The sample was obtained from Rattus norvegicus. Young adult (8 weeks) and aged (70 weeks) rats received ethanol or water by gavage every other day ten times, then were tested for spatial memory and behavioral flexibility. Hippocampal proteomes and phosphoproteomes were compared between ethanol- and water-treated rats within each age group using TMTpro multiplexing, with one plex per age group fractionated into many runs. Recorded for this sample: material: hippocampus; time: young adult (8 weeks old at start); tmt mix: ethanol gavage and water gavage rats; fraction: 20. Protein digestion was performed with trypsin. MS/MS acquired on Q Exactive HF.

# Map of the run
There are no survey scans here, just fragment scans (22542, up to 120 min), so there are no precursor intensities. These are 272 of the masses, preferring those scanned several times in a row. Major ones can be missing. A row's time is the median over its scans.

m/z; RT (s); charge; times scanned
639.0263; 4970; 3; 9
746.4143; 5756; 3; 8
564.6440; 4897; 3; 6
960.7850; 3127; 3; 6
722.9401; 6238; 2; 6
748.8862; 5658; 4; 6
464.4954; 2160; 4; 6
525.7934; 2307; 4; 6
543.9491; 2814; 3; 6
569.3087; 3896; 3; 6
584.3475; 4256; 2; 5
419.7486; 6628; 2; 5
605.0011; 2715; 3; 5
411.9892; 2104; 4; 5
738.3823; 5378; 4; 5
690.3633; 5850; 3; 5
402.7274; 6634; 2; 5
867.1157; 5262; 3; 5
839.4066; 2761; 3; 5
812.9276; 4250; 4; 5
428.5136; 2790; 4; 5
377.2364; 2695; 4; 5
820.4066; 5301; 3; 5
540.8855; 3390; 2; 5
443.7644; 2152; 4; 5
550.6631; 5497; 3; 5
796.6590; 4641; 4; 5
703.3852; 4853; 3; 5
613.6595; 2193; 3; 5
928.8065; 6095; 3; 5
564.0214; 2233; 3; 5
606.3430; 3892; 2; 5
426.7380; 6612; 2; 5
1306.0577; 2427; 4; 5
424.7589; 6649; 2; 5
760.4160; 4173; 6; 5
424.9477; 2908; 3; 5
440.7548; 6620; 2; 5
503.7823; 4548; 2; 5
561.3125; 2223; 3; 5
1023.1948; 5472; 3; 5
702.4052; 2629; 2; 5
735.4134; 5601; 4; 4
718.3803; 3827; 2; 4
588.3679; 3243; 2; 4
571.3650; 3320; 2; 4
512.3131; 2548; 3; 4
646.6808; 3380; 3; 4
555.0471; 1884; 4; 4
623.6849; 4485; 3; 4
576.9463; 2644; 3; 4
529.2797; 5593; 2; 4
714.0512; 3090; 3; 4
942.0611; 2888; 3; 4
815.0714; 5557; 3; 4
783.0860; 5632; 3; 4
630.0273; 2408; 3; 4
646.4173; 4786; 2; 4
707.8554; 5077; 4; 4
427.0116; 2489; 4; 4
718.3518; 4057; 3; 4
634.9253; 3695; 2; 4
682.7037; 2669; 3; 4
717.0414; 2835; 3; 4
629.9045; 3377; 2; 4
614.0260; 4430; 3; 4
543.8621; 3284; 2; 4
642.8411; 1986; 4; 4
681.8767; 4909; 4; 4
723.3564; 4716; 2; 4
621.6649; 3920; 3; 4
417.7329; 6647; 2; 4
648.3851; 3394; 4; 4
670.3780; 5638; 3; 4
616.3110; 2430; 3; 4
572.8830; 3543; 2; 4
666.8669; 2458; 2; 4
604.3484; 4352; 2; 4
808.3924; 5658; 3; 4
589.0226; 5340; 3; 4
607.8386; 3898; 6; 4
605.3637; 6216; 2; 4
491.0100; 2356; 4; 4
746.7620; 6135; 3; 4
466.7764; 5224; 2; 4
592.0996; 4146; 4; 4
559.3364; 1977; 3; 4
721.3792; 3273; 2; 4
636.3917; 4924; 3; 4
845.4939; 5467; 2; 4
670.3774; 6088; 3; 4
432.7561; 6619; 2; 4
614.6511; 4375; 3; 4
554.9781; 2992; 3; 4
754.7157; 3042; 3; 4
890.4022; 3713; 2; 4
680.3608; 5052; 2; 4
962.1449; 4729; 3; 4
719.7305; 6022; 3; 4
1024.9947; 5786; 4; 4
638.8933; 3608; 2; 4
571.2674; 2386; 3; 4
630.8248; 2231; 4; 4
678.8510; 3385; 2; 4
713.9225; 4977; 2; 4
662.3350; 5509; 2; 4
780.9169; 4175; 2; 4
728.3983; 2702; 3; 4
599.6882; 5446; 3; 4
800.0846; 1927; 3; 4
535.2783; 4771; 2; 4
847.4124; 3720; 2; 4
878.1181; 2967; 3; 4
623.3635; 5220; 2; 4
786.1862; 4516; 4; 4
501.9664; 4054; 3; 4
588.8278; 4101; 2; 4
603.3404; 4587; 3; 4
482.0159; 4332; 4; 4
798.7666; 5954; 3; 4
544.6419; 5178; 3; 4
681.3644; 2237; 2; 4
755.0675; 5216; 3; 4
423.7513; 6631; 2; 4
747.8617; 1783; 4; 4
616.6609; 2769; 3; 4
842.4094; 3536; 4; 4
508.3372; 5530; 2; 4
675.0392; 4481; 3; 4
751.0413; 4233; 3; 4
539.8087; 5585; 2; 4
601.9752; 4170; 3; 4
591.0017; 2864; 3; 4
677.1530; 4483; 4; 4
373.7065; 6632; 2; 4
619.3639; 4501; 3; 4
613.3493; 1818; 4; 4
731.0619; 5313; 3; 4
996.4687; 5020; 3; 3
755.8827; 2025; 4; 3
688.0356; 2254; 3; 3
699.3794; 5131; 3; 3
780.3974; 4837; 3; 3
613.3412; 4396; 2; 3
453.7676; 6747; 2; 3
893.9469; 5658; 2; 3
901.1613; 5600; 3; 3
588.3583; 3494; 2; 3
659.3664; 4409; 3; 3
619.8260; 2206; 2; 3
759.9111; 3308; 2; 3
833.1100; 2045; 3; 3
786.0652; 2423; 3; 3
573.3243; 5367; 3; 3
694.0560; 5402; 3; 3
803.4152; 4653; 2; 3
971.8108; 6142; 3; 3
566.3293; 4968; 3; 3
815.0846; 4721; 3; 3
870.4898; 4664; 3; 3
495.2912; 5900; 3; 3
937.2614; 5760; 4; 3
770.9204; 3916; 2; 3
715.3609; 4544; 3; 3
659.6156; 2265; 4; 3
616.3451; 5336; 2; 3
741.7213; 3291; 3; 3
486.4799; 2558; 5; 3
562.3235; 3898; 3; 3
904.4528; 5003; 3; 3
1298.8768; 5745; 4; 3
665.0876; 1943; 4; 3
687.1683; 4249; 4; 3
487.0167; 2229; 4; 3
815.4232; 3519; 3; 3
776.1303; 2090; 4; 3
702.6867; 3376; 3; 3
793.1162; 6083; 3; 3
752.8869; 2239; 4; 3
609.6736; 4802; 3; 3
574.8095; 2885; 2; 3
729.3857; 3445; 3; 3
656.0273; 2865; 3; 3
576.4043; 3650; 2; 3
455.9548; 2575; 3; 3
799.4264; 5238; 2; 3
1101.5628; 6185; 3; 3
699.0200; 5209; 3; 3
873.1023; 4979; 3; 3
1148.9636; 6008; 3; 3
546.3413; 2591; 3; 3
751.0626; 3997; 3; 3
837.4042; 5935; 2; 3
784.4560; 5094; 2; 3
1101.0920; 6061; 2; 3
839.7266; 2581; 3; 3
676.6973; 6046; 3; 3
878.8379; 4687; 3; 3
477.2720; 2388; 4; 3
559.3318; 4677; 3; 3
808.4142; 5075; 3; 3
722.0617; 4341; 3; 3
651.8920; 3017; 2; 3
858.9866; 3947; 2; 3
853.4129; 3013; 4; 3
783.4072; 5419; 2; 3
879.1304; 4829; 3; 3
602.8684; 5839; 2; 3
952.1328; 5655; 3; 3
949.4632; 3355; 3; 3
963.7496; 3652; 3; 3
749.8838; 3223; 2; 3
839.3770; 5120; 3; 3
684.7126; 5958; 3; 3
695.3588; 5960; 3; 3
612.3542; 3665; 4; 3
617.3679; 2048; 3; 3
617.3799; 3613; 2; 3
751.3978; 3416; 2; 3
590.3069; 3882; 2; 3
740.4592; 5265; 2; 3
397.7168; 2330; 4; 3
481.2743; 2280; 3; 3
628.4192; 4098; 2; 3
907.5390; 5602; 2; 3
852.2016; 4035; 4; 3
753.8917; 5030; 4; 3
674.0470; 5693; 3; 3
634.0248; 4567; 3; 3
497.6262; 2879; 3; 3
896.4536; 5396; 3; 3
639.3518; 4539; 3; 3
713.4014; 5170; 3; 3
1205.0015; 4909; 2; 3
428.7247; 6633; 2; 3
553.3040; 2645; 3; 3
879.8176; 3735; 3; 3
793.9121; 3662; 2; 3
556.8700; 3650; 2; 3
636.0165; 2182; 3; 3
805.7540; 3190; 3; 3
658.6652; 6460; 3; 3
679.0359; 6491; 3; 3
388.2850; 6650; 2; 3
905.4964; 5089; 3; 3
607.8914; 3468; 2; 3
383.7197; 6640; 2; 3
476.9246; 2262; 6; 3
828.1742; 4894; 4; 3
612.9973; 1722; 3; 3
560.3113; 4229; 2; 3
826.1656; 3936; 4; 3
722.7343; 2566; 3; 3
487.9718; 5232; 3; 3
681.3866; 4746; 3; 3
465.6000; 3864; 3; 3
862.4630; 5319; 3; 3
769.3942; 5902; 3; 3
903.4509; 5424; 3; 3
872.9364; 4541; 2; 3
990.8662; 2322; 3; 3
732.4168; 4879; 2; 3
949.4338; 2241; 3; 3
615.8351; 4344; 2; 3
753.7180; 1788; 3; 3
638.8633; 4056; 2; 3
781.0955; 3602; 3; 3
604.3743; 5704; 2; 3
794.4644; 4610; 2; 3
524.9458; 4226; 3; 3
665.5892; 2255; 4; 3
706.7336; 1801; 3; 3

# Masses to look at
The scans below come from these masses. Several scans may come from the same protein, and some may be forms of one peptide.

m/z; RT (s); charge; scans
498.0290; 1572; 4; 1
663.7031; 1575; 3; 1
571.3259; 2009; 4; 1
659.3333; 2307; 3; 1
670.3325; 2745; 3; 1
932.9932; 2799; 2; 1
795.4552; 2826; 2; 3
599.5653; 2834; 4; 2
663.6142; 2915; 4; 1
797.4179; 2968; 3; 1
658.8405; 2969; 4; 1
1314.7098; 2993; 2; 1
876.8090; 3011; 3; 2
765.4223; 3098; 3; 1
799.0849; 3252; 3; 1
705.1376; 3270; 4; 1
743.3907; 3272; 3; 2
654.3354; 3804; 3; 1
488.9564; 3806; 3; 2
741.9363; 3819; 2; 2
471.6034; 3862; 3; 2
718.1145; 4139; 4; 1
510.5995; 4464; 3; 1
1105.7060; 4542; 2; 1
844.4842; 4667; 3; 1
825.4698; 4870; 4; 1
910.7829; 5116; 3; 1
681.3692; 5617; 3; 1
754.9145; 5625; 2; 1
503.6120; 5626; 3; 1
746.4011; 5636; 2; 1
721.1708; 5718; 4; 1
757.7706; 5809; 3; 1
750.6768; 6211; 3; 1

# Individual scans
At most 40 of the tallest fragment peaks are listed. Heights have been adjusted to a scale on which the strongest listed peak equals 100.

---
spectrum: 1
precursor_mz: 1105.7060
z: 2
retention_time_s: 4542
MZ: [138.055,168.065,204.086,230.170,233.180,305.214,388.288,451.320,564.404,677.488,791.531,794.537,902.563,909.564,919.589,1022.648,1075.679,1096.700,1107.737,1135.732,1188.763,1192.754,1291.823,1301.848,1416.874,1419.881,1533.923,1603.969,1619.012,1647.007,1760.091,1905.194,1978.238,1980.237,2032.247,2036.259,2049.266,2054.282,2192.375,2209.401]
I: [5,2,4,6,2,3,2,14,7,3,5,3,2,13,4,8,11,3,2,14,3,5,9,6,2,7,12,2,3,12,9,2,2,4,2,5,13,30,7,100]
Best candidate: (+304.21)-GK(+304.21)DLIGVQNLLK(+304.21), 99%
Protein: Spectrin alpha chain, non-erythrocytic 1 (Sptan1, P16086)
Interpreted peaks: 305.214 whole tag | 451.320 y1 | 564.404 y2 | 677.488 y3 | 791.531 y4 | 794.537 b2 | 902.563 y5-NH3 | 909.564 b3 | 919.589 y5 | 1022.648 b4 | 1075.679 y7 | 1096.700 precursor-H2O^2 | 1107.737 a5 | 1135.732 b5 | 1188.763 y8 | 1192.754 b6 | 1291.823 b7 | 1301.848 y9 | 1416.874 y10 | 1419.881 b8 | 1533.923 b9 | 1619.012 a10 | 1647.007 b10 | 1760.091 b11

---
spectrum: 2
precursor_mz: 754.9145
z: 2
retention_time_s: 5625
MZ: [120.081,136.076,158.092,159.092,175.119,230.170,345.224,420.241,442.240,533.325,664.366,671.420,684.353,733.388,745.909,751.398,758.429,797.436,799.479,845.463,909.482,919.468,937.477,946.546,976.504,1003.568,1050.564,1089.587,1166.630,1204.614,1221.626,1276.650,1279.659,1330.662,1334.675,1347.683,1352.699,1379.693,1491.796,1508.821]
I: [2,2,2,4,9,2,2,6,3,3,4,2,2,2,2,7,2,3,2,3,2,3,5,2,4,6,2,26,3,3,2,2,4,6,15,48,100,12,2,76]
Best candidate: (+304.21)-DLMSWINGIR, 99%
Protein: Spectrin alpha chain, non-erythrocytic 1 (Sptan1, P16086)
Interpreted peaks: 158.092 y1-NH3 | 159.092 imm. W | 175.119 y1 | 345.224 y3 | 420.241 b1 | 442.240 y4-NH3 | 533.325 b2 | 664.366 b3 | 733.388 b4-H2O | 745.909 precursor-H2O^2 | 751.398 b4 | 758.429 y6 | 845.463 y7 | 909.482 a5 | 919.468 b5-H2O | 937.477 b5 | 976.504 y8 | 1050.564 b6 | 1089.587 y9 | 1221.626 b8 | 1508.821 precursor

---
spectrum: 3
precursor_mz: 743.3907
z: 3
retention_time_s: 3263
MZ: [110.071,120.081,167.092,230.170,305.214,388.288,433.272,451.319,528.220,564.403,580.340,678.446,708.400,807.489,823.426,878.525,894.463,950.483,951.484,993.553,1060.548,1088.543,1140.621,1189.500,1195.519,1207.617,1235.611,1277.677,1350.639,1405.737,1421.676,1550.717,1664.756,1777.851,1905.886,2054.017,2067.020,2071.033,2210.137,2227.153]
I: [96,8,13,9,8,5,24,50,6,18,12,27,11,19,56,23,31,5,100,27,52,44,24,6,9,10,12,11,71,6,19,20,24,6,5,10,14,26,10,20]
Best candidate: (+304.21)-QFQDAGHFDAENIK(+304.21), 99%
Protein: Spectrin alpha chain, non-erythrocytic 1 (Sptan1, P16086)
Interpreted peaks: 110.071 imm. H | 120.081 imm. F | 305.214 whole tag | 433.272 b1 | 451.319 y1 | 564.403 y2 | 580.340 b2 | 678.446 y3 | 708.400 b3 | 807.489 y4 | 823.426 b4 | 878.525 y5 | 894.463 b5 | 951.484 b6 | 993.553 y6 | 1060.548 a7 | 1088.543 b7 | 1140.621 y7 | 1207.617 a8 | 1235.611 b8 | 1277.677 y8 | 1350.639 b9 | 1405.737 y10 | 1421.676 b10 | 1550.717 b11 | 1664.756 b12 | 1777.851 b13

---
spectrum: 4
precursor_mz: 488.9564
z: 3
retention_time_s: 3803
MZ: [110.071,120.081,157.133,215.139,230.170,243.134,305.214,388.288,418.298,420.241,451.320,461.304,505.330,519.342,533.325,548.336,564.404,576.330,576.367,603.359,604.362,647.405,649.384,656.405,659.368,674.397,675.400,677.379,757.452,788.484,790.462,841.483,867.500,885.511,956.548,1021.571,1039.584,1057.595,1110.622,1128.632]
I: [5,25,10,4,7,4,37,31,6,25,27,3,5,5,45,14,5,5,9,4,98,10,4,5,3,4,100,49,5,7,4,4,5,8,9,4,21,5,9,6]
Best candidate: (+304.21)-DLAALED(-18.01)K(+304.21), 85%
Protein: Spectrin alpha chain, non-erythrocytic 1 (Sptan1, P16086)
Interpreted peaks: 215.139 int(LE-CO) | 243.134 int(LE) | 305.214 whole tag | 420.241 b1 | 451.320 y1 | 505.330 a2 | 533.325 b2 | 548.336 y2 | 576.367 a3 | 604.362 b3 | 647.405 a4 | 659.368 y3-H2O | 675.400 b4 | 677.379 y3 | 788.484 b5 | 790.462 y4

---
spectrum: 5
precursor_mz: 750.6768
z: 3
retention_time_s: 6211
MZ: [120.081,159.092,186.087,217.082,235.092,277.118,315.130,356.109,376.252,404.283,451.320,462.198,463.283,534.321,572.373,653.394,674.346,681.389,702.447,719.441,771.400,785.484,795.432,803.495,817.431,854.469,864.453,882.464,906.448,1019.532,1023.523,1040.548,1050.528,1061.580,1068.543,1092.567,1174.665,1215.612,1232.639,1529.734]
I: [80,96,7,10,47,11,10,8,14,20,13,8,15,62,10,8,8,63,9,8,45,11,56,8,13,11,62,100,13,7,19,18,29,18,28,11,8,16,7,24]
Best candidate: (+304.21)-ASAFNSWFENAEEDLTD, 99%
Protein: Spectrin alpha chain, non-erythrocytic 1 (Sptan1, P16086)
Interpreted peaks: 120.081 imm. F | 159.092 imm. W | 186.087 int(NA) | 217.082 y2-H2O | 235.092 y2 | 277.118 int(FE) | 315.130 int(ENA) | 376.252 b1 | 462.198 int(FENA) | 463.283 b2 | 534.321 b3 | 653.394 a4 | 681.389 b4 | 795.432 b5 | 854.469 a6 | 864.453 b6-H2O | 882.464 b6 | 1040.548 a7 | 1050.528 b7-H2O | 1068.543 b7 | 1215.612 b8 | 1529.734 b11

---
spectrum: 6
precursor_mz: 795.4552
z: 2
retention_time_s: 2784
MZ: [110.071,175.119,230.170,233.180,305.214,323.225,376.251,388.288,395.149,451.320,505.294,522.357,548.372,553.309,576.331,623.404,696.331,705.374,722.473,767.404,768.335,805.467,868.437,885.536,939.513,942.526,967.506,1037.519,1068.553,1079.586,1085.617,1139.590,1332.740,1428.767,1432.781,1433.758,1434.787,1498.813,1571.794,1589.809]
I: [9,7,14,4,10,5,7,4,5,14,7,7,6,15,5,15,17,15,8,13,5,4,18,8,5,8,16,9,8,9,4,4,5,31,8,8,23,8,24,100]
Best candidate: (+304.21)-AEAEYVTAK(+304.21), 99%
Protein: RAB6-interacting golgin (Gorab, B1H222)
Interpreted peaks: 305.214 whole tag | 376.251 b1 | 451.320 y1 | 505.294 b2 | 522.357 y2 | 576.331 b3 | 623.404 y3 | 705.374 b4 | 722.473 y4 | 868.437 b5 | 885.536 y5 | 939.513 a6 | 967.506 b6 | 1068.553 b7 | 1085.617 y7 | 1139.590 b8

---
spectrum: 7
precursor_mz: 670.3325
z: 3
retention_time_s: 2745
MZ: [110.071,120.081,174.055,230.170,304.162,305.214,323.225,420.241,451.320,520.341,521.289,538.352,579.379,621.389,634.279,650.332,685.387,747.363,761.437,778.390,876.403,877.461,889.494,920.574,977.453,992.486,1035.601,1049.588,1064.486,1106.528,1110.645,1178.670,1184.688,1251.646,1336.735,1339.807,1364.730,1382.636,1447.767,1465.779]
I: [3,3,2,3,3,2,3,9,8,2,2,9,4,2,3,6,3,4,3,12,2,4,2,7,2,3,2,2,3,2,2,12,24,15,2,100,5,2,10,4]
Best candidate: (+304.21)-DTEQVDNW(+31.99)M(+15.99)SK(+304.21), 90%
Protein: Spectrin alpha chain, non-erythrocytic 1 (Sptan1, P16086)
Interpreted peaks: 305.214 whole tag | 420.241 b1 | 451.320 y1 | 520.341 y2-H2O | 521.289 b2 | 538.352 y2 | 621.389 y3-CH4SO | 650.332 b3 | 685.387 y3 | 778.390 b4 | 877.461 b5 | 992.486 b6 | 1106.528 b7

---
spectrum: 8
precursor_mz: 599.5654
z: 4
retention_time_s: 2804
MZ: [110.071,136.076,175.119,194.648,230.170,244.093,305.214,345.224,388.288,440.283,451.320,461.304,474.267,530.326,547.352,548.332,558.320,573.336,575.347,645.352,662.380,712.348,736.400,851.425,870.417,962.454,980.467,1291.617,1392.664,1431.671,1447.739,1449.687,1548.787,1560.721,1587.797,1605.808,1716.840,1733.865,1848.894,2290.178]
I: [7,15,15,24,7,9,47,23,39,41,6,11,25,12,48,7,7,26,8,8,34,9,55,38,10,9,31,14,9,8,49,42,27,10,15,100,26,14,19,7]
Best candidate: (+304.21)-NK(+304.21)DQGTYEDYVEGLR, 99%
Protein: Myosin light polypeptide 6 (Myl6, Q64119)
Interpreted peaks: 136.076 imm. Y | 175.119 y1 | 305.214 whole tag | 345.224 y3 | 474.267 y4 | 573.336 y5 | 736.400 y6 | 851.425 y7 | 962.454 y8-H2O | 980.467 y8

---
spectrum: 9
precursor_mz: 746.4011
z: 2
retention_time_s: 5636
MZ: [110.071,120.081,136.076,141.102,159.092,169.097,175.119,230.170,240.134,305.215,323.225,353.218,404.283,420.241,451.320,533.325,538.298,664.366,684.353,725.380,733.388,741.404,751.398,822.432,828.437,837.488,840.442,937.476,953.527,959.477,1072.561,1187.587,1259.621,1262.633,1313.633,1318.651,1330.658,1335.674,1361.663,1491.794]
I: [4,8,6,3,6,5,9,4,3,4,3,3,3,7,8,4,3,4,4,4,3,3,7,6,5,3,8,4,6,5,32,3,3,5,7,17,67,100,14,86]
Relative to scan 2, this peptide measures about 17.03 Da lighter. The peaks in common include scan 2's b1, b2, b3, b4, b5 and y1. Shifted by that mass: that scan's y6 to 741.404, y7 to 828.437, y8 to 959.477, y9 to 1072.561.
Best candidate: (+304.21)-DLMSWIN(-17.03)GIR, 70%
Protein: Spectrin alpha chain, non-erythrocytic 1 (Sptan1, P16086), if the peptide is right
Interpreted peaks: 159.092 imm. W | 175.119 y1 | 305.215 whole tag | 420.241 b1 | 533.325 b2 | 538.298 y5-NH3 | 664.366 b3 | 733.388 b4-H2O | 741.404 y6 | 751.398 b4 | 828.437 y7 | 937.476 b5 | 959.477 y8 | 1072.561 y9 | 1491.794 precursor

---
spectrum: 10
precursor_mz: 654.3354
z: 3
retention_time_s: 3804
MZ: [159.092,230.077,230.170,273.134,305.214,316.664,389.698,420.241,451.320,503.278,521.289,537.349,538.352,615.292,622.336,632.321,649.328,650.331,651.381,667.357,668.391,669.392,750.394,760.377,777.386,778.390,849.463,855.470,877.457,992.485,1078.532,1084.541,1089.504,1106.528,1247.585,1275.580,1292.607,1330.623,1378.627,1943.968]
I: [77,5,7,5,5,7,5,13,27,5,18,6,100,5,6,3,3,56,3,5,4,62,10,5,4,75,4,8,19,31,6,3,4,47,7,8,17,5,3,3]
Against scan 7, the neutral mass is about 47.99 Da lighter. The peaks in common include that scan's b2, b3, b4, b5, b6, b7, y1 and y2.
Best candidate: (+304.21)-DTEQVDNWMSK(+304.21), 99%
Protein: Spectrin alpha chain, non-erythrocytic 1 (Sptan1, P16086)
Interpreted peaks: 159.092 imm. W | 230.077 int(DN) | 305.214 whole tag | 420.241 b1 | 451.320 y1 | 503.278 b2-H2O | 521.289 b2 | 538.352 y2 | 622.336 a3 | 632.321 b3-H2O | 650.331 b3 | 651.381 y3-H2O | 669.392 y3 | 750.394 a4 | 760.377 b4-H2O | 778.390 b4 | 849.463 a5 | 855.470 y4 | 877.457 b5 | 992.485 b6 | 1078.532 a7 | 1084.541 y6 | 1089.504 b7-NH3 | 1106.528 b7 | 1275.580 b8-NH3 | 1292.607 b8

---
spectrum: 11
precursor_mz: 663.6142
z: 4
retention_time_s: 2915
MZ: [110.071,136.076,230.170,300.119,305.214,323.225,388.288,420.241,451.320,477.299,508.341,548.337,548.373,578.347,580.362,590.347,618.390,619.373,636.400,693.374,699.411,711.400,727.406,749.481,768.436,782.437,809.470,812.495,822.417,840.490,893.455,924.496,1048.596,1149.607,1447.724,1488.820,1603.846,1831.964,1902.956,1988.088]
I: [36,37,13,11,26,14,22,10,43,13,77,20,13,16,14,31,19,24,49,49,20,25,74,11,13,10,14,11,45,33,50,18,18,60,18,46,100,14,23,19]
Best candidate: (+304.21)-TATDEAYK(+304.21)DPSN(+0.98)LQGK(+304.21), 95%
Protein: Spectrin alpha chain, non-erythrocytic 1 (Sptan1, P16086)
Interpreted peaks: 136.076 imm. Y | 300.119 int(DPS) | 305.214 whole tag | 451.320 y1 | 477.299 b2 | 508.341 y2 | 548.337 int(K(+304.21)D) | 578.347 b3 | 618.390 y3-H2O | 619.373 y3-NH3 | 636.400 y3 | 693.374 b4 | 711.400 int(YK(+304.21)D) | 749.481 y4 | 782.437 int(AYK(+304.21)D) | 822.417 b5 | 893.455 b6 | 1048.596 y7 | 1488.820 b8 | 1603.846 b9 | 1902.956 b12

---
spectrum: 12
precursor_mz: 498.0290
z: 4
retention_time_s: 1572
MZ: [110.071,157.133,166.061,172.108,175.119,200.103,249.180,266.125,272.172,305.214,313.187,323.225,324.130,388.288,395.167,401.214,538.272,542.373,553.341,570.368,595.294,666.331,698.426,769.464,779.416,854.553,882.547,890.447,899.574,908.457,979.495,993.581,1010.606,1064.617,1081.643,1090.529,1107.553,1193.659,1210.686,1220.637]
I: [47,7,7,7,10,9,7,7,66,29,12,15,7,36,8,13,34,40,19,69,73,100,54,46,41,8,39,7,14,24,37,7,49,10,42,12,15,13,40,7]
Best candidate: K(+304.21)HQALQAEIAGHEPR, 90% / (+304.21)-KHQALQAEIAGHEPR, 10%
Protein: Spectrin alpha chain, non-erythrocytic 1 (Sptan1, P16086)
Interpreted peaks (top candidate): 110.071 imm. H | 172.108 int(QA-CO) | 175.119 y1 | 200.103 int(QA) | 266.125 int(HQ) | 272.172 y2 | 305.214 whole tag | 313.187 int(QAL) | 324.130 int(GHE) | 395.167 int(AGHE) | 401.214 y3 | 538.272 y4 | 542.373 a2 | 553.341 b2-NH3 | 570.368 b2 | 595.294 y5 | 666.331 y6 | 698.426 b3 | 769.464 b4 | 779.416 y7 | 854.553 a5 | 882.547 b5 | 890.447 y8-H2O | 908.457 y8 | 979.495 y9 | 993.581 b6-NH3 | 1010.606 b6 | 1064.617 b7-NH3 | 1081.643 b7 | 1090.529 y10-NH3 | 1107.553 y10 | 1193.659 b8-NH3 | 1210.686 b8 | 1220.637 y11

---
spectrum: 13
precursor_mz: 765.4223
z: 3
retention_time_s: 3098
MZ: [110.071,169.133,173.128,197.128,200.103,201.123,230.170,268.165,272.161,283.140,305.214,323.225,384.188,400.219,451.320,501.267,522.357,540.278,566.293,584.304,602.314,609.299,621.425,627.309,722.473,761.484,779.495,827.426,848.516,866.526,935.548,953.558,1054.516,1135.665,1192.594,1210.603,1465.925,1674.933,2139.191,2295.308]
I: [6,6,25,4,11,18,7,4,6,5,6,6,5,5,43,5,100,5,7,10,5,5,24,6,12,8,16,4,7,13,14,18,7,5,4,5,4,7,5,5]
Best candidate: SIAQTTPVAGSQSLSSGTVAK(+304.21), 99%
Protein: Serine/arginine repetitive matrix 2 (Srrm2, A0A8I6A2Y2)
Interpreted peaks: 169.133 int(PV-CO) | 173.128 a2 | 197.128 int(PV) | 200.103 int(AQ) | 201.123 b2 | 268.165 int(PVA) | 272.161 b3 | 305.214 whole tag | 400.219 b4 | 451.320 y1 | 501.267 b5 | 522.357 y2 | 540.278 int(PVAGSQ) | 584.304 b6-H2O | 602.314 b6 | 621.425 y3 | 722.473 y4 | 761.484 y5-H2O | 779.495 y5 | 848.516 y6-H2O | 866.526 y6 | 935.548 y7-H2O | 953.558 y7 | 1135.665 y9-H2O | 1210.603 b13-H2O | 1674.933 y15-H2O

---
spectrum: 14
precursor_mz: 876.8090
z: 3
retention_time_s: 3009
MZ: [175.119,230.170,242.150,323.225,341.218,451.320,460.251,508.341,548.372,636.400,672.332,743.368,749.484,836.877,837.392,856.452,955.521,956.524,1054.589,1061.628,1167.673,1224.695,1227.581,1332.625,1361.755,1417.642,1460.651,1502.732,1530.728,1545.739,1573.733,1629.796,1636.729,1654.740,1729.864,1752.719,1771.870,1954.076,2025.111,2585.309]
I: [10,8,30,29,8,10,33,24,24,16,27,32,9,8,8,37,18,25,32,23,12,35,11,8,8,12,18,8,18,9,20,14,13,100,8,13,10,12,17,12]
Best candidate: LQVASDENYK(+304.21)DPTNLQGK(+304.21), 90%
Protein: Spectrin alpha chain, non-erythrocytic 1 (Sptan1, P16086)
Interpreted peaks: 242.150 b2 | 341.218 b3 | 451.320 y1 | 508.341 y2 | 636.400 y3 | 749.484 y4 | 1061.628 y7

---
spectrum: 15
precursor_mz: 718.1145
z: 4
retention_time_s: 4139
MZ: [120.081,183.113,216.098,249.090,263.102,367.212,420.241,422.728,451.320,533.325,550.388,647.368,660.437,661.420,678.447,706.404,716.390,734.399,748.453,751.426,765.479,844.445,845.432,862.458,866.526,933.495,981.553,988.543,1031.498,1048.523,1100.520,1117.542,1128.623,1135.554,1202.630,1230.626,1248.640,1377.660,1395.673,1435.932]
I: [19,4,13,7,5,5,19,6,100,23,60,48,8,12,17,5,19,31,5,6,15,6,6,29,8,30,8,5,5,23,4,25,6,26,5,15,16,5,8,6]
Best candidate: (+304.21)-DLNSQADSLM(+15.99)TSSAFDTSQVK(+304.21), 99%
Protein: Spectrin alpha chain, non-erythrocytic 1 (Sptan1, P16086)
Interpreted peaks: 120.081 imm. F | 216.098 int(SQ) | 249.090 int(M(+15.99)T) | 263.102 int(FD) | 420.241 b1 | 451.320 y1 | 533.325 b2 | 550.388 y2 | 647.368 b3 | 660.437 y3-H2O | 661.420 y3-NH3 | 678.447 y3 | 706.404 a4 | 716.390 b4-H2O | 734.399 b4 | 748.453 y4-NH3 | 765.479 y4 | 844.445 b5-H2O | 845.432 b5-NH3 | 862.458 b5 | 866.526 y5 | 933.495 b6 | 981.553 y6 | 1031.498 b7-NH3 | 1048.523 b7 | 1117.542 b8-H2O | 1128.623 y7 | 1135.554 b8 | 1230.626 b9-H2O | 1248.640 b9 | 1377.660 b10-H2O | 1395.673 b10

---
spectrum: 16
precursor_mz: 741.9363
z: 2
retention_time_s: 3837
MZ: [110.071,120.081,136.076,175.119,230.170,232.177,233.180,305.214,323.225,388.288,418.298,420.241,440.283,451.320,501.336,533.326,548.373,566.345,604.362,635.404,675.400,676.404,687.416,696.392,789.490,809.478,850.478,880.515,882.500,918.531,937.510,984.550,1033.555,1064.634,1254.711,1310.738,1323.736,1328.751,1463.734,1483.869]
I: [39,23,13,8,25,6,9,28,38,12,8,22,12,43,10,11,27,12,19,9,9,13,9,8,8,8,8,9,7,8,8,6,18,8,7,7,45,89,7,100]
Compared with scan 4, the neutral mass is about 18.01 Da heavier. Shared peaks include scan 4's b1, b2, b3, b4 and y1. Shifted by that mass: that scan's y2 to 566.345.
Best candidate: (+304.21)-DLAALEDK(+304.21), 99%
Protein: Spectrin alpha chain, non-erythrocytic 1 (Sptan1, P16086)
Interpreted peaks: 305.214 whole tag | 420.241 b1 | 451.320 y1 | 533.326 b2 | 566.345 y2 | 604.362 b3 | 675.400 b4

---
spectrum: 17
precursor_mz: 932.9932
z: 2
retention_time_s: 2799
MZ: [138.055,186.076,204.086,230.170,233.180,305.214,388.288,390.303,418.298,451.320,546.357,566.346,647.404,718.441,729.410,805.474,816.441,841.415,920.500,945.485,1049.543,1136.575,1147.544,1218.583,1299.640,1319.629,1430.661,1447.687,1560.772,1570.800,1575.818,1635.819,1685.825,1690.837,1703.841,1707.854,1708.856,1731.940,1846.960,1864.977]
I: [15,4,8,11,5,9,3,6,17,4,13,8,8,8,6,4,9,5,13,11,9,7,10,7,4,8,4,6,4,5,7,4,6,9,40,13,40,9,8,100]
Best candidate: (+304.21)-LQTASDESYK(+304.21)D, 99%
Protein: Spectrin alpha chain, non-erythrocytic 1 (Sptan1, P16086)
Interpreted peaks: 305.214 whole tag | 390.303 a1 | 418.298 b1 | 546.357 b2 | 566.346 y2 | 647.404 b3 | 718.441 b4 | 729.410 y3 | 805.474 b5 | 816.441 y4 | 920.500 b6 | 945.485 y5 | 1049.543 b7 | 1136.575 b8 | 1147.544 y7 | 1218.583 y8 | 1299.640 b9 | 1319.629 y9 | 1430.661 y10-NH3 | 1447.687 y10 | 1731.940 b10 | 1864.977 precursor

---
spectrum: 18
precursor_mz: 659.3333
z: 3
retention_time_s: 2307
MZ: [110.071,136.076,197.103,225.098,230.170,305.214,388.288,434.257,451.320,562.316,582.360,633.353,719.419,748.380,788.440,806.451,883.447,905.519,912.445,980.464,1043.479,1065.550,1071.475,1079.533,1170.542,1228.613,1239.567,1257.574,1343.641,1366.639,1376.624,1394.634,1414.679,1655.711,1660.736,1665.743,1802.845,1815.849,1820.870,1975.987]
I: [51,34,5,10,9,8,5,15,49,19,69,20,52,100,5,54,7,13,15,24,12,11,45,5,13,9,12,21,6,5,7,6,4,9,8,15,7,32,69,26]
Best candidate: (+304.21)-EQADYC(+57.02)VSHMK(+304.21), 99%
Protein: Spectrin alpha chain, non-erythrocytic 1 (Sptan1, P16086)
Interpreted peaks: 110.071 imm. H | 136.076 imm. Y | 197.103 int(SH-CO) | 225.098 int(SH) | 305.214 whole tag | 434.257 b1 | 451.320 y1 | 562.316 b2 | 582.360 y2 | 633.353 b3 | 719.419 y3 | 748.380 b4 | 788.440 y4-H2O | 806.451 y4 | 905.519 y5 | 1043.479 a6 | 1065.550 y6 | 1071.475 b6 | 1170.542 b7 | 1228.613 y7 | 1239.567 b8-H2O | 1257.574 b8 | 1343.641 y8 | 1366.639 a9 | 1376.624 b9-H2O | 1394.634 b9 | 1414.679 y9 | 1975.987 precursor

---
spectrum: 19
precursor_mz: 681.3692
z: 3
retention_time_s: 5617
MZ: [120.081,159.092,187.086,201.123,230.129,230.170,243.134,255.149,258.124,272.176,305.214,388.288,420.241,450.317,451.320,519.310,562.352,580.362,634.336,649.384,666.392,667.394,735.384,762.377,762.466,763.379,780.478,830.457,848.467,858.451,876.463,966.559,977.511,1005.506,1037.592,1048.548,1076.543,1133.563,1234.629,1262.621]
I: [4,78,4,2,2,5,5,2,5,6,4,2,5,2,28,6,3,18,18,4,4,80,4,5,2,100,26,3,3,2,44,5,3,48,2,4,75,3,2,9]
Best candidate: (+304.21)-DVDEIEAWISEK(+304.21), 99%
Protein: Spectrin alpha chain, non-erythrocytic 1 (Sptan1, P16086)
Interpreted peaks: 159.092 imm. W | 201.123 int(IS) | 230.129 int(AW-CO) | 243.134 int(EI) | 258.124 int(AW) | 305.214 whole tag | 420.241 b1 | 451.320 y1 | 519.310 b2 | 562.352 y2-H2O | 580.362 y2 | 634.336 b3 | 649.384 y3-H2O | 667.394 y3 | 735.384 a4 | 762.466 y4-H2O | 763.379 b4 | 780.478 y4 | 848.467 a5 | 858.451 b5-H2O | 876.463 b5 | 966.559 y5 | 977.511 a6 | 1005.506 b6 | 1037.592 y6 | 1048.548 a7 | 1076.543 b7 | 1234.629 a8 | 1262.621 b8

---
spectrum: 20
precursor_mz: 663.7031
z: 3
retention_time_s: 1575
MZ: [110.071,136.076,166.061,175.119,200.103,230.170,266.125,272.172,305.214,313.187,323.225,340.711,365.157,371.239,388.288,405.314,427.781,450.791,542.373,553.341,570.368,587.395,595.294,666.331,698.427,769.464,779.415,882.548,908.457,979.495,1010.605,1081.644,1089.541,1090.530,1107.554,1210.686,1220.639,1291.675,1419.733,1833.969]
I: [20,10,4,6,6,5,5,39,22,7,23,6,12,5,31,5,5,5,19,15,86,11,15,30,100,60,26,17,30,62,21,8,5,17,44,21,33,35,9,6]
The same neutral mass as scan 12, in a different charge state and at about the same time. Shared peaks include that scan's y2, y5, y6, y7, y8, y9, y10 and y11.
Best candidate: K(+304.21)HQALQAEIAGHEPR, 99%
Protein: Spectrin alpha chain, non-erythrocytic 1 (Sptan1, P16086)
Interpreted peaks: 110.071 imm. H | 175.119 y1 | 200.103 int(QA) | 266.125 int(HQ) | 272.172 y2 | 305.214 whole tag | 313.187 int(QAL) | 340.711 b3-H2O^2 | 405.314 a1 | 542.373 a2 | 553.341 b2-NH3 | 570.368 b2 | 595.294 y5 | 666.331 y6 | 698.427 b3 | 769.464 b4 | 779.415 y7 | 882.548 b5 | 908.457 y8 | 979.495 y9 | 1010.605 b6 | 1081.644 b7 | 1089.541 y10-H2O | 1090.530 y10-NH3 | 1107.554 y10 | 1210.686 b8 | 1220.639 y11 | 1291.675 y12 | 1419.733 y13

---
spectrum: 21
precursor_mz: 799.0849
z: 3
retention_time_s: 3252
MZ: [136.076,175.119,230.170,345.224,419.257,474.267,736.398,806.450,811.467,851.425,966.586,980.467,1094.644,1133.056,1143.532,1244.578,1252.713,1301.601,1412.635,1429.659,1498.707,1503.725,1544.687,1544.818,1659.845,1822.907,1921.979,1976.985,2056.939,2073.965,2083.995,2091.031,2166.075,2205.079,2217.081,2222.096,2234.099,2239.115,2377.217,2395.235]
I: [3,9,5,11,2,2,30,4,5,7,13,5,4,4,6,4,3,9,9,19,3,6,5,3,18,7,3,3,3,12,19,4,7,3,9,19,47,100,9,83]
The same neutral mass as scan 8, at another charge, but 7 min later. Recurring here: that scan's y1, y3, y4, y6, y7 and y8.
Best candidate: (+304.21)-NK(+304.21)DQGTYEDYVEGLR, 99%
Protein: Myosin light polypeptide 6 (Myl6, Q64119)
Interpreted peaks: 136.076 imm. Y | 175.119 y1 | 345.224 y3 | 419.257 b1 | 474.267 y4 | 736.398 y6 | 851.425 y7 | 966.586 b3 | 980.467 y8 | 1094.644 b4 | 1143.532 y9 | 1244.578 y10 | 1252.713 b6 | 1301.601 y11 | 1412.635 y12-NH3 | 1429.659 y12 | 1544.687 y13 | 1544.818 b8 | 1659.845 b9 | 1822.907 b10 | 1921.979 b11 | 1976.985 y14 | 2091.031 b13-NH3 | 2395.235 precursor

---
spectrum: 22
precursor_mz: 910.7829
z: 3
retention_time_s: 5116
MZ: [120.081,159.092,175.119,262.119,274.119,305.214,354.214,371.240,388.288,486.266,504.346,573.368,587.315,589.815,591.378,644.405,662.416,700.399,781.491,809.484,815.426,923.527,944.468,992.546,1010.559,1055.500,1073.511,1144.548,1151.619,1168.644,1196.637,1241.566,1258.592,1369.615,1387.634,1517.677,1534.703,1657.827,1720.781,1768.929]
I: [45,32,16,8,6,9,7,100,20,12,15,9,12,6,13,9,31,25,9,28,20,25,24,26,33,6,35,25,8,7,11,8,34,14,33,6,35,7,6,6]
Best candidate: K(+304.21)ASAFNSWFENAEEDLTDPVR, 98%
Protein: Spectrin alpha chain, non-erythrocytic 1 (Sptan1, P16086)
Interpreted peaks: 120.081 imm. F | 159.092 imm. W | 175.119 y1 | 262.119 int(FN) | 274.119 int(SW) | 305.214 whole tag | 354.214 y3-NH3 | 371.240 y3 | 486.266 y4 | 504.346 b2 | 573.368 b3-H2O | 587.315 y5 | 589.815 b8-H2O^2 | 591.378 b3 | 644.405 b4-H2O | 662.416 b4 | 700.399 y6 | 781.491 a5 | 809.484 b5 | 815.426 y7 | 923.527 b6 | 944.468 y8 | 992.546 b7-H2O | 1010.559 b7 | 1055.500 y9-H2O | 1073.511 y9 | 1144.548 y10 | 1168.644 a8 | 1196.637 b8 | 1241.566 y11-NH3 | 1258.592 y11 | 1369.615 y12-H2O | 1387.634 y12 | 1517.677 y13-NH3 | 1534.703 y13 | 1657.827 b12 | 1720.781 y14

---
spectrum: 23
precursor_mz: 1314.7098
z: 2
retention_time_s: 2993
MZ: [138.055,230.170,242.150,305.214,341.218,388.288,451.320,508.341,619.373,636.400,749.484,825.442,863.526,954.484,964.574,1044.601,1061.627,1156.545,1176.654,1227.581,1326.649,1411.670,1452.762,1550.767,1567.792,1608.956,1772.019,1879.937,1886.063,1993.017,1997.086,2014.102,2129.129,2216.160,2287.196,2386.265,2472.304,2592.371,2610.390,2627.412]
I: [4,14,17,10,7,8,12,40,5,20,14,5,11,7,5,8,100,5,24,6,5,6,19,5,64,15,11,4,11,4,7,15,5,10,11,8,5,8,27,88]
The same neutral mass as scan 14, in a different charge state and at about the same time. Recurring here: scan 14's b2, b3, y1, y2, y3, y4 and y7.
Best candidate: LQVASDENYK(+304.21)DPTNLQGK(+304.21), 99%
Protein: Spectrin alpha chain, non-erythrocytic 1 (Sptan1, P16086)
Interpreted peaks: 242.150 b2 | 305.214 whole tag | 341.218 b3 | 451.320 y1 | 508.341 y2 | 619.373 y3-NH3 | 636.400 y3 | 749.484 y4 | 825.442 int(NYK(+304.21)D) | 863.526 y5 | 964.574 y6 | 1044.601 y7-NH3 | 1061.627 y7 | 1176.654 y8 | 1452.762 b10 | 1550.767 b11-NH3 | 1567.792 b11 | 1608.956 y9 | 1772.019 y10 | 1879.937 b14 | 1886.063 y11 | 1993.017 b15 | 1997.086 y12-H2O

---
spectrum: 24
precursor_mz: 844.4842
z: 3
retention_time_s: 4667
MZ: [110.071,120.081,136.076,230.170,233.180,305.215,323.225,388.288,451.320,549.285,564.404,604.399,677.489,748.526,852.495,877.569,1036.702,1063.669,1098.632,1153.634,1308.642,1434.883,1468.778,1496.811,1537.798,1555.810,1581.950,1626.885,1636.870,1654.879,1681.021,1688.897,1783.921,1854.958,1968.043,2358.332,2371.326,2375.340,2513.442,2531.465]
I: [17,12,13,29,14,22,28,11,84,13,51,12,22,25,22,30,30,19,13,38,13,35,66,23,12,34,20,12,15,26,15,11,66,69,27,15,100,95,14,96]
Best candidate: (+304.21)-EDK(+304.21)GDSLDSVEALIK(+304.21), 99%
Protein: Spectrin alpha chain, non-erythrocytic 1 (Sptan1, P16086)
Interpreted peaks: 305.215 whole tag | 451.320 y1 | 549.285 b2 | 564.404 y2 | 677.489 y3 | 748.526 y4 | 877.569 y5 | 1063.669 y7 | 1153.634 b5 | 1468.778 b8 | 1537.798 b9-H2O | 1555.810 b9 | 1626.885 a10 | 1636.870 b10-H2O | 1654.879 b10 | 1783.921 b11 | 1854.958 b12 | 1968.043 b13

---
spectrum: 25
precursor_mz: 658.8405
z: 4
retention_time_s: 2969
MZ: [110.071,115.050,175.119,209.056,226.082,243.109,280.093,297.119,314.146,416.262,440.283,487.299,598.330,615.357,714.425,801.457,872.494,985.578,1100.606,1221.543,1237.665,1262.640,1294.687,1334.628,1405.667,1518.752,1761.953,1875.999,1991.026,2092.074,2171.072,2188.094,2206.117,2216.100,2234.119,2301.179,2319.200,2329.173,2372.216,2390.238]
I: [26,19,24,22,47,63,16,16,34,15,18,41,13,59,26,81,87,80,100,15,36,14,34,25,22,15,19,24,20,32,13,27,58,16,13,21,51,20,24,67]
Best candidate: (+304.21)-NQALNTDNYGHDLASVQALQR, 99%
Protein: Spectrin alpha chain, non-erythrocytic 1 (Sptan1, P16086)
Interpreted peaks: 110.071 imm. H | 175.119 y1 | 416.262 y3 | 487.299 y4 | 598.330 y5-NH3 | 615.357 y5 | 714.425 y6 | 801.457 y7 | 872.494 y8 | 985.578 y9 | 1100.606 y10 | 1237.665 y11 | 1294.687 y12

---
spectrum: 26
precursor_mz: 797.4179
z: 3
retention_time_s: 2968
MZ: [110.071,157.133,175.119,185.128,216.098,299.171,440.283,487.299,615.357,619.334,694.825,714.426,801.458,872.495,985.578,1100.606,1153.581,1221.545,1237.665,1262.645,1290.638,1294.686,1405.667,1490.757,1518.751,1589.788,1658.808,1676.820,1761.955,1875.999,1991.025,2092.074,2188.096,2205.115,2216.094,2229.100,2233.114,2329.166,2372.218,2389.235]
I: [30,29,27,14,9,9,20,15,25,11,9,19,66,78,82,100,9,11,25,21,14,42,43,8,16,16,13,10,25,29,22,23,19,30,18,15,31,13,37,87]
Against scan 25, the neutral mass is about 242.10 Da lighter. Recurring here: that scan's y5, y6, y7, y8, y9, y10, y11 and y12.
Best candidate: (+304.21)-ALNTDNYGHDLASVQALQR, 99%
Protein: Spectrin alpha chain, non-erythrocytic 1 (Sptan1, P16086)
Interpreted peaks: 110.071 imm. H | 157.133 int(LA-CO) | 175.119 y1 | 185.128 int(LA) | 216.098 int(NT) | 299.171 int(VQA) | 487.299 y4 | 615.357 y5 | 619.334 y11^2 | 694.825 b10-NH3^2 | 714.426 y6 | 801.458 y7 | 872.495 y8 | 985.578 y9 | 1100.606 y10 | 1153.581 b8 | 1237.665 y11 | 1262.645 a9 | 1290.638 b9 | 1294.686 y12 | 1405.667 b10 | 1490.757 a11 | 1518.751 b11 | 1589.788 b12 | 1658.808 b13-H2O | 1676.820 b13

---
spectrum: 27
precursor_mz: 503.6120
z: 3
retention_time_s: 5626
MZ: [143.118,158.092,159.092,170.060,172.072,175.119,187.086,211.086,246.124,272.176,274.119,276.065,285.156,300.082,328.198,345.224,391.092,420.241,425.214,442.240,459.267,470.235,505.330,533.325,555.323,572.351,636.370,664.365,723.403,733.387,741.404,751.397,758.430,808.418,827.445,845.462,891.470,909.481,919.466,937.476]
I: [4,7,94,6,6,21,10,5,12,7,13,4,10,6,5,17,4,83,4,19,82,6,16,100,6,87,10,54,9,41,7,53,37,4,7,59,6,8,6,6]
Same neutral mass as scan 2, at another charge and at about the same time. Recurring here: scan 2's b2, b3, b4, b5, y1, y3, y6 and y7.
Best candidate: (+304.21)-DLMSWINGIR, 99%
Protein: Spectrin alpha chain, non-erythrocytic 1 (Sptan1, P16086)
Interpreted peaks: 158.092 y1-NH3 | 159.092 imm. W | 172.072 int(NG) | 175.119 y1 | 246.124 int(SW-CO) | 274.119 int(SW) | 285.156 int(ING) | 328.198 y3-NH3 | 345.224 y3 | 420.241 b1 | 442.240 y4-NH3 | 459.267 y4 | 505.330 a2 | 533.325 b2 | 555.323 y5-NH3 | 572.351 y5 | 636.370 a3 | 664.365 b3 | 723.403 a4 | 733.387 b4-H2O | 741.404 y6-NH3 | 751.397 b4 | 758.430 y6 | 827.445 y7-H2O | 845.462 y7 | 909.481 a5 | 919.466 b5-H2O | 937.476 b5

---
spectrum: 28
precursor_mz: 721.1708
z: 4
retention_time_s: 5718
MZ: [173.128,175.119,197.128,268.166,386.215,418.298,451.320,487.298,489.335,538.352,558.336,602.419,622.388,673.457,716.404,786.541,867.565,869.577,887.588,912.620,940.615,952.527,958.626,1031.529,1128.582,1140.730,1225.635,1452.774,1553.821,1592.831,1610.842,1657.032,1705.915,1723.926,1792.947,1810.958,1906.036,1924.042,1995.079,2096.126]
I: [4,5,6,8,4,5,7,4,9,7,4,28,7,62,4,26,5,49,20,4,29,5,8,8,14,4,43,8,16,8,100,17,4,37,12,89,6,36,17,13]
Best candidate: (+304.21)-IALALTAISLGTARPPPSMSAAGLAAR, 99%
Protein: Serine/arginine repetitive matrix 2 (Srrm2, A0A8I6A2Y2)
Interpreted peaks: 175.119 y1 | 386.215 int(GTAR) | 418.298 b1 | 487.298 y5 | 489.335 b2 | 558.336 y6 | 602.419 b3 | 673.457 b4 | 716.404 y8 | 786.541 b5 | 869.577 b6-H2O | 887.588 b6 | 940.615 b7-H2O | 958.626 b7 | 1031.529 y11 | 1128.582 y12 | 1140.730 b9-H2O | 1225.635 y13 | 1452.774 y15 | 1553.821 y16 | 1592.831 y17-H2O | 1610.842 y17 | 1657.032 b14 | 1705.915 y18-H2O | 1723.926 y18 | 1792.947 y19-H2O | 1810.958 y19 | 1906.036 y20-H2O | 1924.042 y20 | 1995.079 y21 | 2096.126 y22

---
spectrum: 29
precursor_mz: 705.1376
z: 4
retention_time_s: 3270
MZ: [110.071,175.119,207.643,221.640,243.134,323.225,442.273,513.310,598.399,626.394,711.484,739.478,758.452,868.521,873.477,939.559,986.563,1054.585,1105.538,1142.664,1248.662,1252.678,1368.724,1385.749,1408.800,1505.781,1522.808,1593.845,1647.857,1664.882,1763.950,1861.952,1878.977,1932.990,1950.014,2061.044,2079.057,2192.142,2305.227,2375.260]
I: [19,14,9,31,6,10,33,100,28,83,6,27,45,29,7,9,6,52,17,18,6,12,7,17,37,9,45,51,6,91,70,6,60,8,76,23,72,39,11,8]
Best candidate: (+304.21)-HALLEADVAAHQDRIDGITIQAR, 99%
Protein: Spectrin alpha chain, non-erythrocytic 1 (Sptan1, P16086)
Interpreted peaks: 110.071 imm. H | 175.119 y1 | 221.640 b1^2 | 243.134 int(LE) | 442.273 b1 | 513.310 b2 | 598.399 a3 | 626.394 b3 | 711.484 a4 | 739.478 b4 | 758.452 y7 | 868.521 b5 | 873.477 y8 | 939.559 b6 | 986.563 y9 | 1054.585 b7 | 1142.664 y10 | 1368.724 y12-NH3 | 1385.749 y12 | 1505.781 y13-NH3 | 1522.808 y13 | 1593.845 y14 | 1647.857 y15-NH3 | 1664.882 y15 | 1763.950 y16 | 1861.952 y17-NH3 | 1878.977 y17 | 1932.990 y18-NH3 | 1950.014 y18 | 2061.044 y19-H2O | 2079.057 y19 | 2192.142 y20 | 2305.227 y21

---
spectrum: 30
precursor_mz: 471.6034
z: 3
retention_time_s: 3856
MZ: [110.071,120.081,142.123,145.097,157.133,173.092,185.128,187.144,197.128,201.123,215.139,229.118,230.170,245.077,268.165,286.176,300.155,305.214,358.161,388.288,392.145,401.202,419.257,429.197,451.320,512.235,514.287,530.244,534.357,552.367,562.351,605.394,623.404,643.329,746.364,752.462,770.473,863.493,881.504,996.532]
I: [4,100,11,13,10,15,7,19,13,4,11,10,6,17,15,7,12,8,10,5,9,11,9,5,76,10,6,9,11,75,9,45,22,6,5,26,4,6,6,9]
Best candidate: ITALDEFATK(+304.21), 99%
Protein: Spectrin alpha chain, non-erythrocytic 1 (Sptan1, P16086)
Interpreted peaks: 120.081 imm. F | 145.097 int(TA-CO) | 157.133 int(AL-CO) | 173.092 int(TA) | 185.128 int(AL) | 187.144 a2 | 197.128 b2-H2O | 201.123 int(LD-CO) | 215.139 b2 | 229.118 int(LD) | 245.077 int(DE) | 268.165 b3-H2O | 286.176 b3 | 300.155 int(ALD) | 305.214 whole tag | 358.161 int(LDE) | 392.145 int(DEF) | 401.202 int(TALD) | 429.197 int(ALDE) | 451.320 y1 | 514.287 b5 | 534.357 y2-H2O | 552.367 y2 | 605.394 y3-H2O | 623.404 y3 | 643.329 b6 | 752.462 y4-H2O | 770.473 y4 | 881.504 y5-H2O | 996.532 y6-H2O

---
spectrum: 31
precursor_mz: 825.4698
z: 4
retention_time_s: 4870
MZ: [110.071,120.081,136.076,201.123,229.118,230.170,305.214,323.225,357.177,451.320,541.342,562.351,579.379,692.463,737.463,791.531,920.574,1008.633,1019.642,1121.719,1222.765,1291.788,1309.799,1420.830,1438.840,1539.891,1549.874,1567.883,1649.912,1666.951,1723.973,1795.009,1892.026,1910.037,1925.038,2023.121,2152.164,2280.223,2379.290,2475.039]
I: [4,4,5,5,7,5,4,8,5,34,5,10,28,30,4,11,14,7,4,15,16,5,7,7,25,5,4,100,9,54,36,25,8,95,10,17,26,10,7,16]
Best candidate: (+304.21)-K(+304.21)EAALTSEEVGADLEQVEVLQK(+304.21), 99%
Protein: Spectrin alpha chain, non-erythrocytic 1 (Sptan1, P16086)
Interpreted peaks: 201.123 int(EV-CO) | 229.118 int(EV) | 305.214 whole tag | 357.177 int(EQV) | 451.320 y1 | 562.351 y2-NH3 | 579.379 y2 | 692.463 y3 | 791.531 y4 | 920.574 y5 | 1008.633 b4 | 1019.642 y6 | 1121.719 b5 | 1222.765 b6 | 1291.788 b7-H2O | 1309.799 b7 | 1420.830 b8-H2O | 1438.840 b8 | 1539.891 a9 | 1549.874 b9-H2O | 1567.883 b9 | 1649.912 b10-NH3 | 1666.951 b10 | 1723.973 b11 | 1795.009 b12 | 1892.026 b13-H2O | 1910.037 b13 | 2023.121 b14 | 2152.164 b15 | 2280.223 b16 | 2379.290 b17

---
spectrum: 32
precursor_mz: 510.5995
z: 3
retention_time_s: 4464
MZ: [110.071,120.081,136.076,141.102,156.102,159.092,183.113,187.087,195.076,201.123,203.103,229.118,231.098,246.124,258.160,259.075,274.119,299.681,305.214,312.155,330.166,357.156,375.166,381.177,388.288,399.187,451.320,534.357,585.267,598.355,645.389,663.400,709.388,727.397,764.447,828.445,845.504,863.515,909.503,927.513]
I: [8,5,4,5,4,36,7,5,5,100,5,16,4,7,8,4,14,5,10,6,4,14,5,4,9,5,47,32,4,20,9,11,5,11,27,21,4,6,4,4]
Best candidate: DLTSWVTEM(+15.99)K(+304.21), 99%
Protein: Spectrin alpha chain, non-erythrocytic 1 (Sptan1, P16086)
Interpreted peaks: 159.092 imm. W | 201.123 a2 | 203.103 int(TE-CO) | 229.118 b2 | 231.098 int(TE) | 246.124 int(SW-CO) | 274.119 int(SW) | 299.681 y2^2 | 305.214 whole tag | 312.155 b3-H2O | 330.166 b3 | 357.156 int(TSW-H2O) | 375.166 int(TSW) | 399.187 b4-H2O | 451.320 y1 | 534.357 y2-CH4SO | 585.267 b5-H2O | 598.355 y2 | 663.400 y3-CH4SO | 709.388 y3-H2O | 727.397 y3 | 764.447 y4-CH4SO | 828.445 y4 | 863.515 y5-CH4SO | 909.503 y5-H2O | 927.513 y5

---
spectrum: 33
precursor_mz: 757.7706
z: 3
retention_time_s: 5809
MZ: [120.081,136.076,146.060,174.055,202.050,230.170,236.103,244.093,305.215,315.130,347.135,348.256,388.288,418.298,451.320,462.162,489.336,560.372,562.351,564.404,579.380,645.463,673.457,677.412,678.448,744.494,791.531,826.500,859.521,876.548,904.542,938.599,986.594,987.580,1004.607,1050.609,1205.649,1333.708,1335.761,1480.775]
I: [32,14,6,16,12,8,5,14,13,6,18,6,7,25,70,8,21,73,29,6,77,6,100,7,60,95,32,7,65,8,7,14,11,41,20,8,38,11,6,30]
Best candidate: (+304.21)-LAALADQW(+31.99)QFLVQK(+304.21), 90%
Protein: Spectrin alpha chain, non-erythrocytic 1 (Sptan1, P16086)
Interpreted peaks: 120.081 imm. F | 244.093 int(DQ) | 305.215 whole tag | 315.130 int(ADQ) | 347.135 int(QW(+31.99)) | 418.298 b1 | 451.320 y1 | 462.162 int(DQW(+31.99)) | 489.336 b2 | 560.372 b3 | 562.351 y2-NH3 | 579.380 y2 | 645.463 a4 | 673.457 b4 | 678.448 y3 | 744.494 b5 | 791.531 y4 | 859.521 b6 | 938.599 y5 | 987.580 b7 | 1205.649 b8 | 1333.708 b9 | 1480.775 b10

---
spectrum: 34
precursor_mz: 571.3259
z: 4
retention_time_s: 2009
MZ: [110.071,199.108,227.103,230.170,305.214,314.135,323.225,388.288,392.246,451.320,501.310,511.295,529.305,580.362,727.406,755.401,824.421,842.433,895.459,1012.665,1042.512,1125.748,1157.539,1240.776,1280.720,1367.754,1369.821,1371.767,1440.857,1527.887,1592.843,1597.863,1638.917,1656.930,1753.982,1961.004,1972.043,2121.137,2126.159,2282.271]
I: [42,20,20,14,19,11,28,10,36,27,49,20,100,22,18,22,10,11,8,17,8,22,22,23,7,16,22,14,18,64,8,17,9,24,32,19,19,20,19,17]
Best candidate: (+304.21)-SHPESAEDLK(+304.21)EK(+304.21), 99%
Protein: Spectrin alpha chain, non-erythrocytic 1 (Sptan1, P16086)
Interpreted peaks: 110.071 imm. H | 199.108 int(PE-CO) | 227.103 int(PE) | 305.214 whole tag | 314.135 int(PES) | 392.246 b1 | 451.320 y1 | 501.310 a2 | 511.295 b2-H2O | 529.305 b2 | 580.362 y2 | 727.406 a4 | 755.401 b4 | 824.421 b5-H2O | 842.433 b5 | 895.459 b6-H2O | 1012.665 y3 | 1042.512 b7 | 1125.748 y4 | 1157.539 b8 | 1240.776 y5 | 1369.821 y6 | 1440.857 y7 | 1527.887 y8 | 1638.917 y9-H2O | 1656.930 y9 | 1753.982 y10 | 2282.271 precursor

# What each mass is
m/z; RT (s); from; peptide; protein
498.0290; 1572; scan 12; K(+304.21)HQALQAEIAGHEPR (site uncertain); Sptan1
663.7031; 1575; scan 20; K(+304.21)HQALQAEIAGHEPR; Sptan1
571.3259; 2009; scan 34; (+304.21)-SHPESAEDLK(+304.21)EK(+304.21); Sptan1
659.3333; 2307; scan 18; (+304.21)-EQADYC(+57.02)VSHMK(+304.21); Sptan1
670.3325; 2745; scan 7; (+304.21)-DTEQVDNW(+31.99)M(+15.99)SK(+304.21); Sptan1
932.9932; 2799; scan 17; (+304.21)-LQTASDESYK(+304.21)D; Sptan1
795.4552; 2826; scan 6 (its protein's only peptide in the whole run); (+304.21)-AEAEYVTAK(+304.21); Gorab (rests on one peptide)
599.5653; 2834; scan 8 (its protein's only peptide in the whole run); (+304.21)-NK(+304.21)DQGTYEDYVEGLR; Myl6 (rests on one peptide)
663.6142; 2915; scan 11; (+304.21)-TATDEAYK(+304.21)DPSN(+0.98)LQGK(+304.21); Sptan1
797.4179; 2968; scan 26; (+304.21)-ALNTDNYGHDLASVQALQR; Sptan1
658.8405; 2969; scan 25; (+304.21)-NQALNTDNYGHDLASVQALQR; Sptan1
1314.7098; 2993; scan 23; LQVASDENYK(+304.21)DPTNLQGK(+304.21); Sptan1
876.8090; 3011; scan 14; LQVASDENYK(+304.21)DPTNLQGK(+304.21); Sptan1
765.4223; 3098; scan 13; SIAQTTPVAGSQSLSSGTVAK(+304.21); Srrm2
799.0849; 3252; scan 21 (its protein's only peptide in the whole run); (+304.21)-NK(+304.21)DQGTYEDYVEGLR; Myl6 (rests on one peptide)
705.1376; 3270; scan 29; (+304.21)-HALLEADVAAHQDRIDGITIQAR; Sptan1
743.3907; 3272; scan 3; (+304.21)-QFQDAGHFDAENIK(+304.21); Sptan1
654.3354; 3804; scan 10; (+304.21)-DTEQVDNWMSK(+304.21); Sptan1
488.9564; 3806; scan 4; (+304.21)-DLAALED(-18.01)K(+304.21); Sptan1
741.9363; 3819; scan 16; (+304.21)-DLAALEDK(+304.21); Sptan1
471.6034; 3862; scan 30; ITALDEFATK(+304.21); Sptan1
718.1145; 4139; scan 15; (+304.21)-DLNSQADSLM(+15.99)TSSAFDTSQVK(+304.21); Sptan1
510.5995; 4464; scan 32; DLTSWVTEM(+15.99)K(+304.21); Sptan1
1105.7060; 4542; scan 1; (+304.21)-GK(+304.21)DLIGVQNLLK(+304.21); Sptan1
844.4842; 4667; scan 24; (+304.21)-EDK(+304.21)GDSLDSVEALIK(+304.21); Sptan1
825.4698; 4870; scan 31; (+304.21)-K(+304.21)EAALTSEEVGADLEQVEVLQK(+304.21); Sptan1
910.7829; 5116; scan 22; K(+304.21)ASAFNSWFENAEEDLTDPVR; Sptan1
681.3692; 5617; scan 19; (+304.21)-DVDEIEAWISEK(+304.21); Sptan1
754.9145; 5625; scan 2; (+304.21)-DLMSWINGIR; Sptan1
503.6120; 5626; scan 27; (+304.21)-DLMSWINGIR; Sptan1
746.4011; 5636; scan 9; (+304.21)-DLMSWIN(-17.03)GIR (uncertain); Sptan1, if the peptide is right
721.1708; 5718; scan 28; (+304.21)-IALALTAISLGTARPPPSMSAAGLAAR; Srrm2
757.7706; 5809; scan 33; (+304.21)-LAALADQW(+31.99)QFLVQK(+304.21); Sptan1
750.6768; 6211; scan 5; (+304.21)-ASAFNSWFENAEEDLTD; Sptan1

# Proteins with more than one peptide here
- Scans 1, 2, 3, 4, 5, 7, 10, 11, 12, 14, 15, 16, 17, 18, 19, 20, 22, 23, 24, 25, 26, 27, 29, 30, 31, 32, 33 and 34: 23 peptides of Spectrin alpha chain, non-erythrocytic 1 (Sptan1, P16086). These scans cover residues 64-81, 303-310, 372-381, 475-485, 523-532, 595-610, 720-756, 813-839, 1110-1131, 1253-1273, 1302-1313, 1350-1359, 1471-1485, 1559-1581, 1633-1646, 1716-1736, 2099-2119 and 2436-2446 of its 2472 residues. Scan 9 may belong here too.
- Scans 13 and 28: 2 peptides of Serine/arginine repetitive matrix 2 (Srrm2, A0A8I6A2Y2). These scans cover residues 2137-2163 and 2419-2439 of its 2707 residues.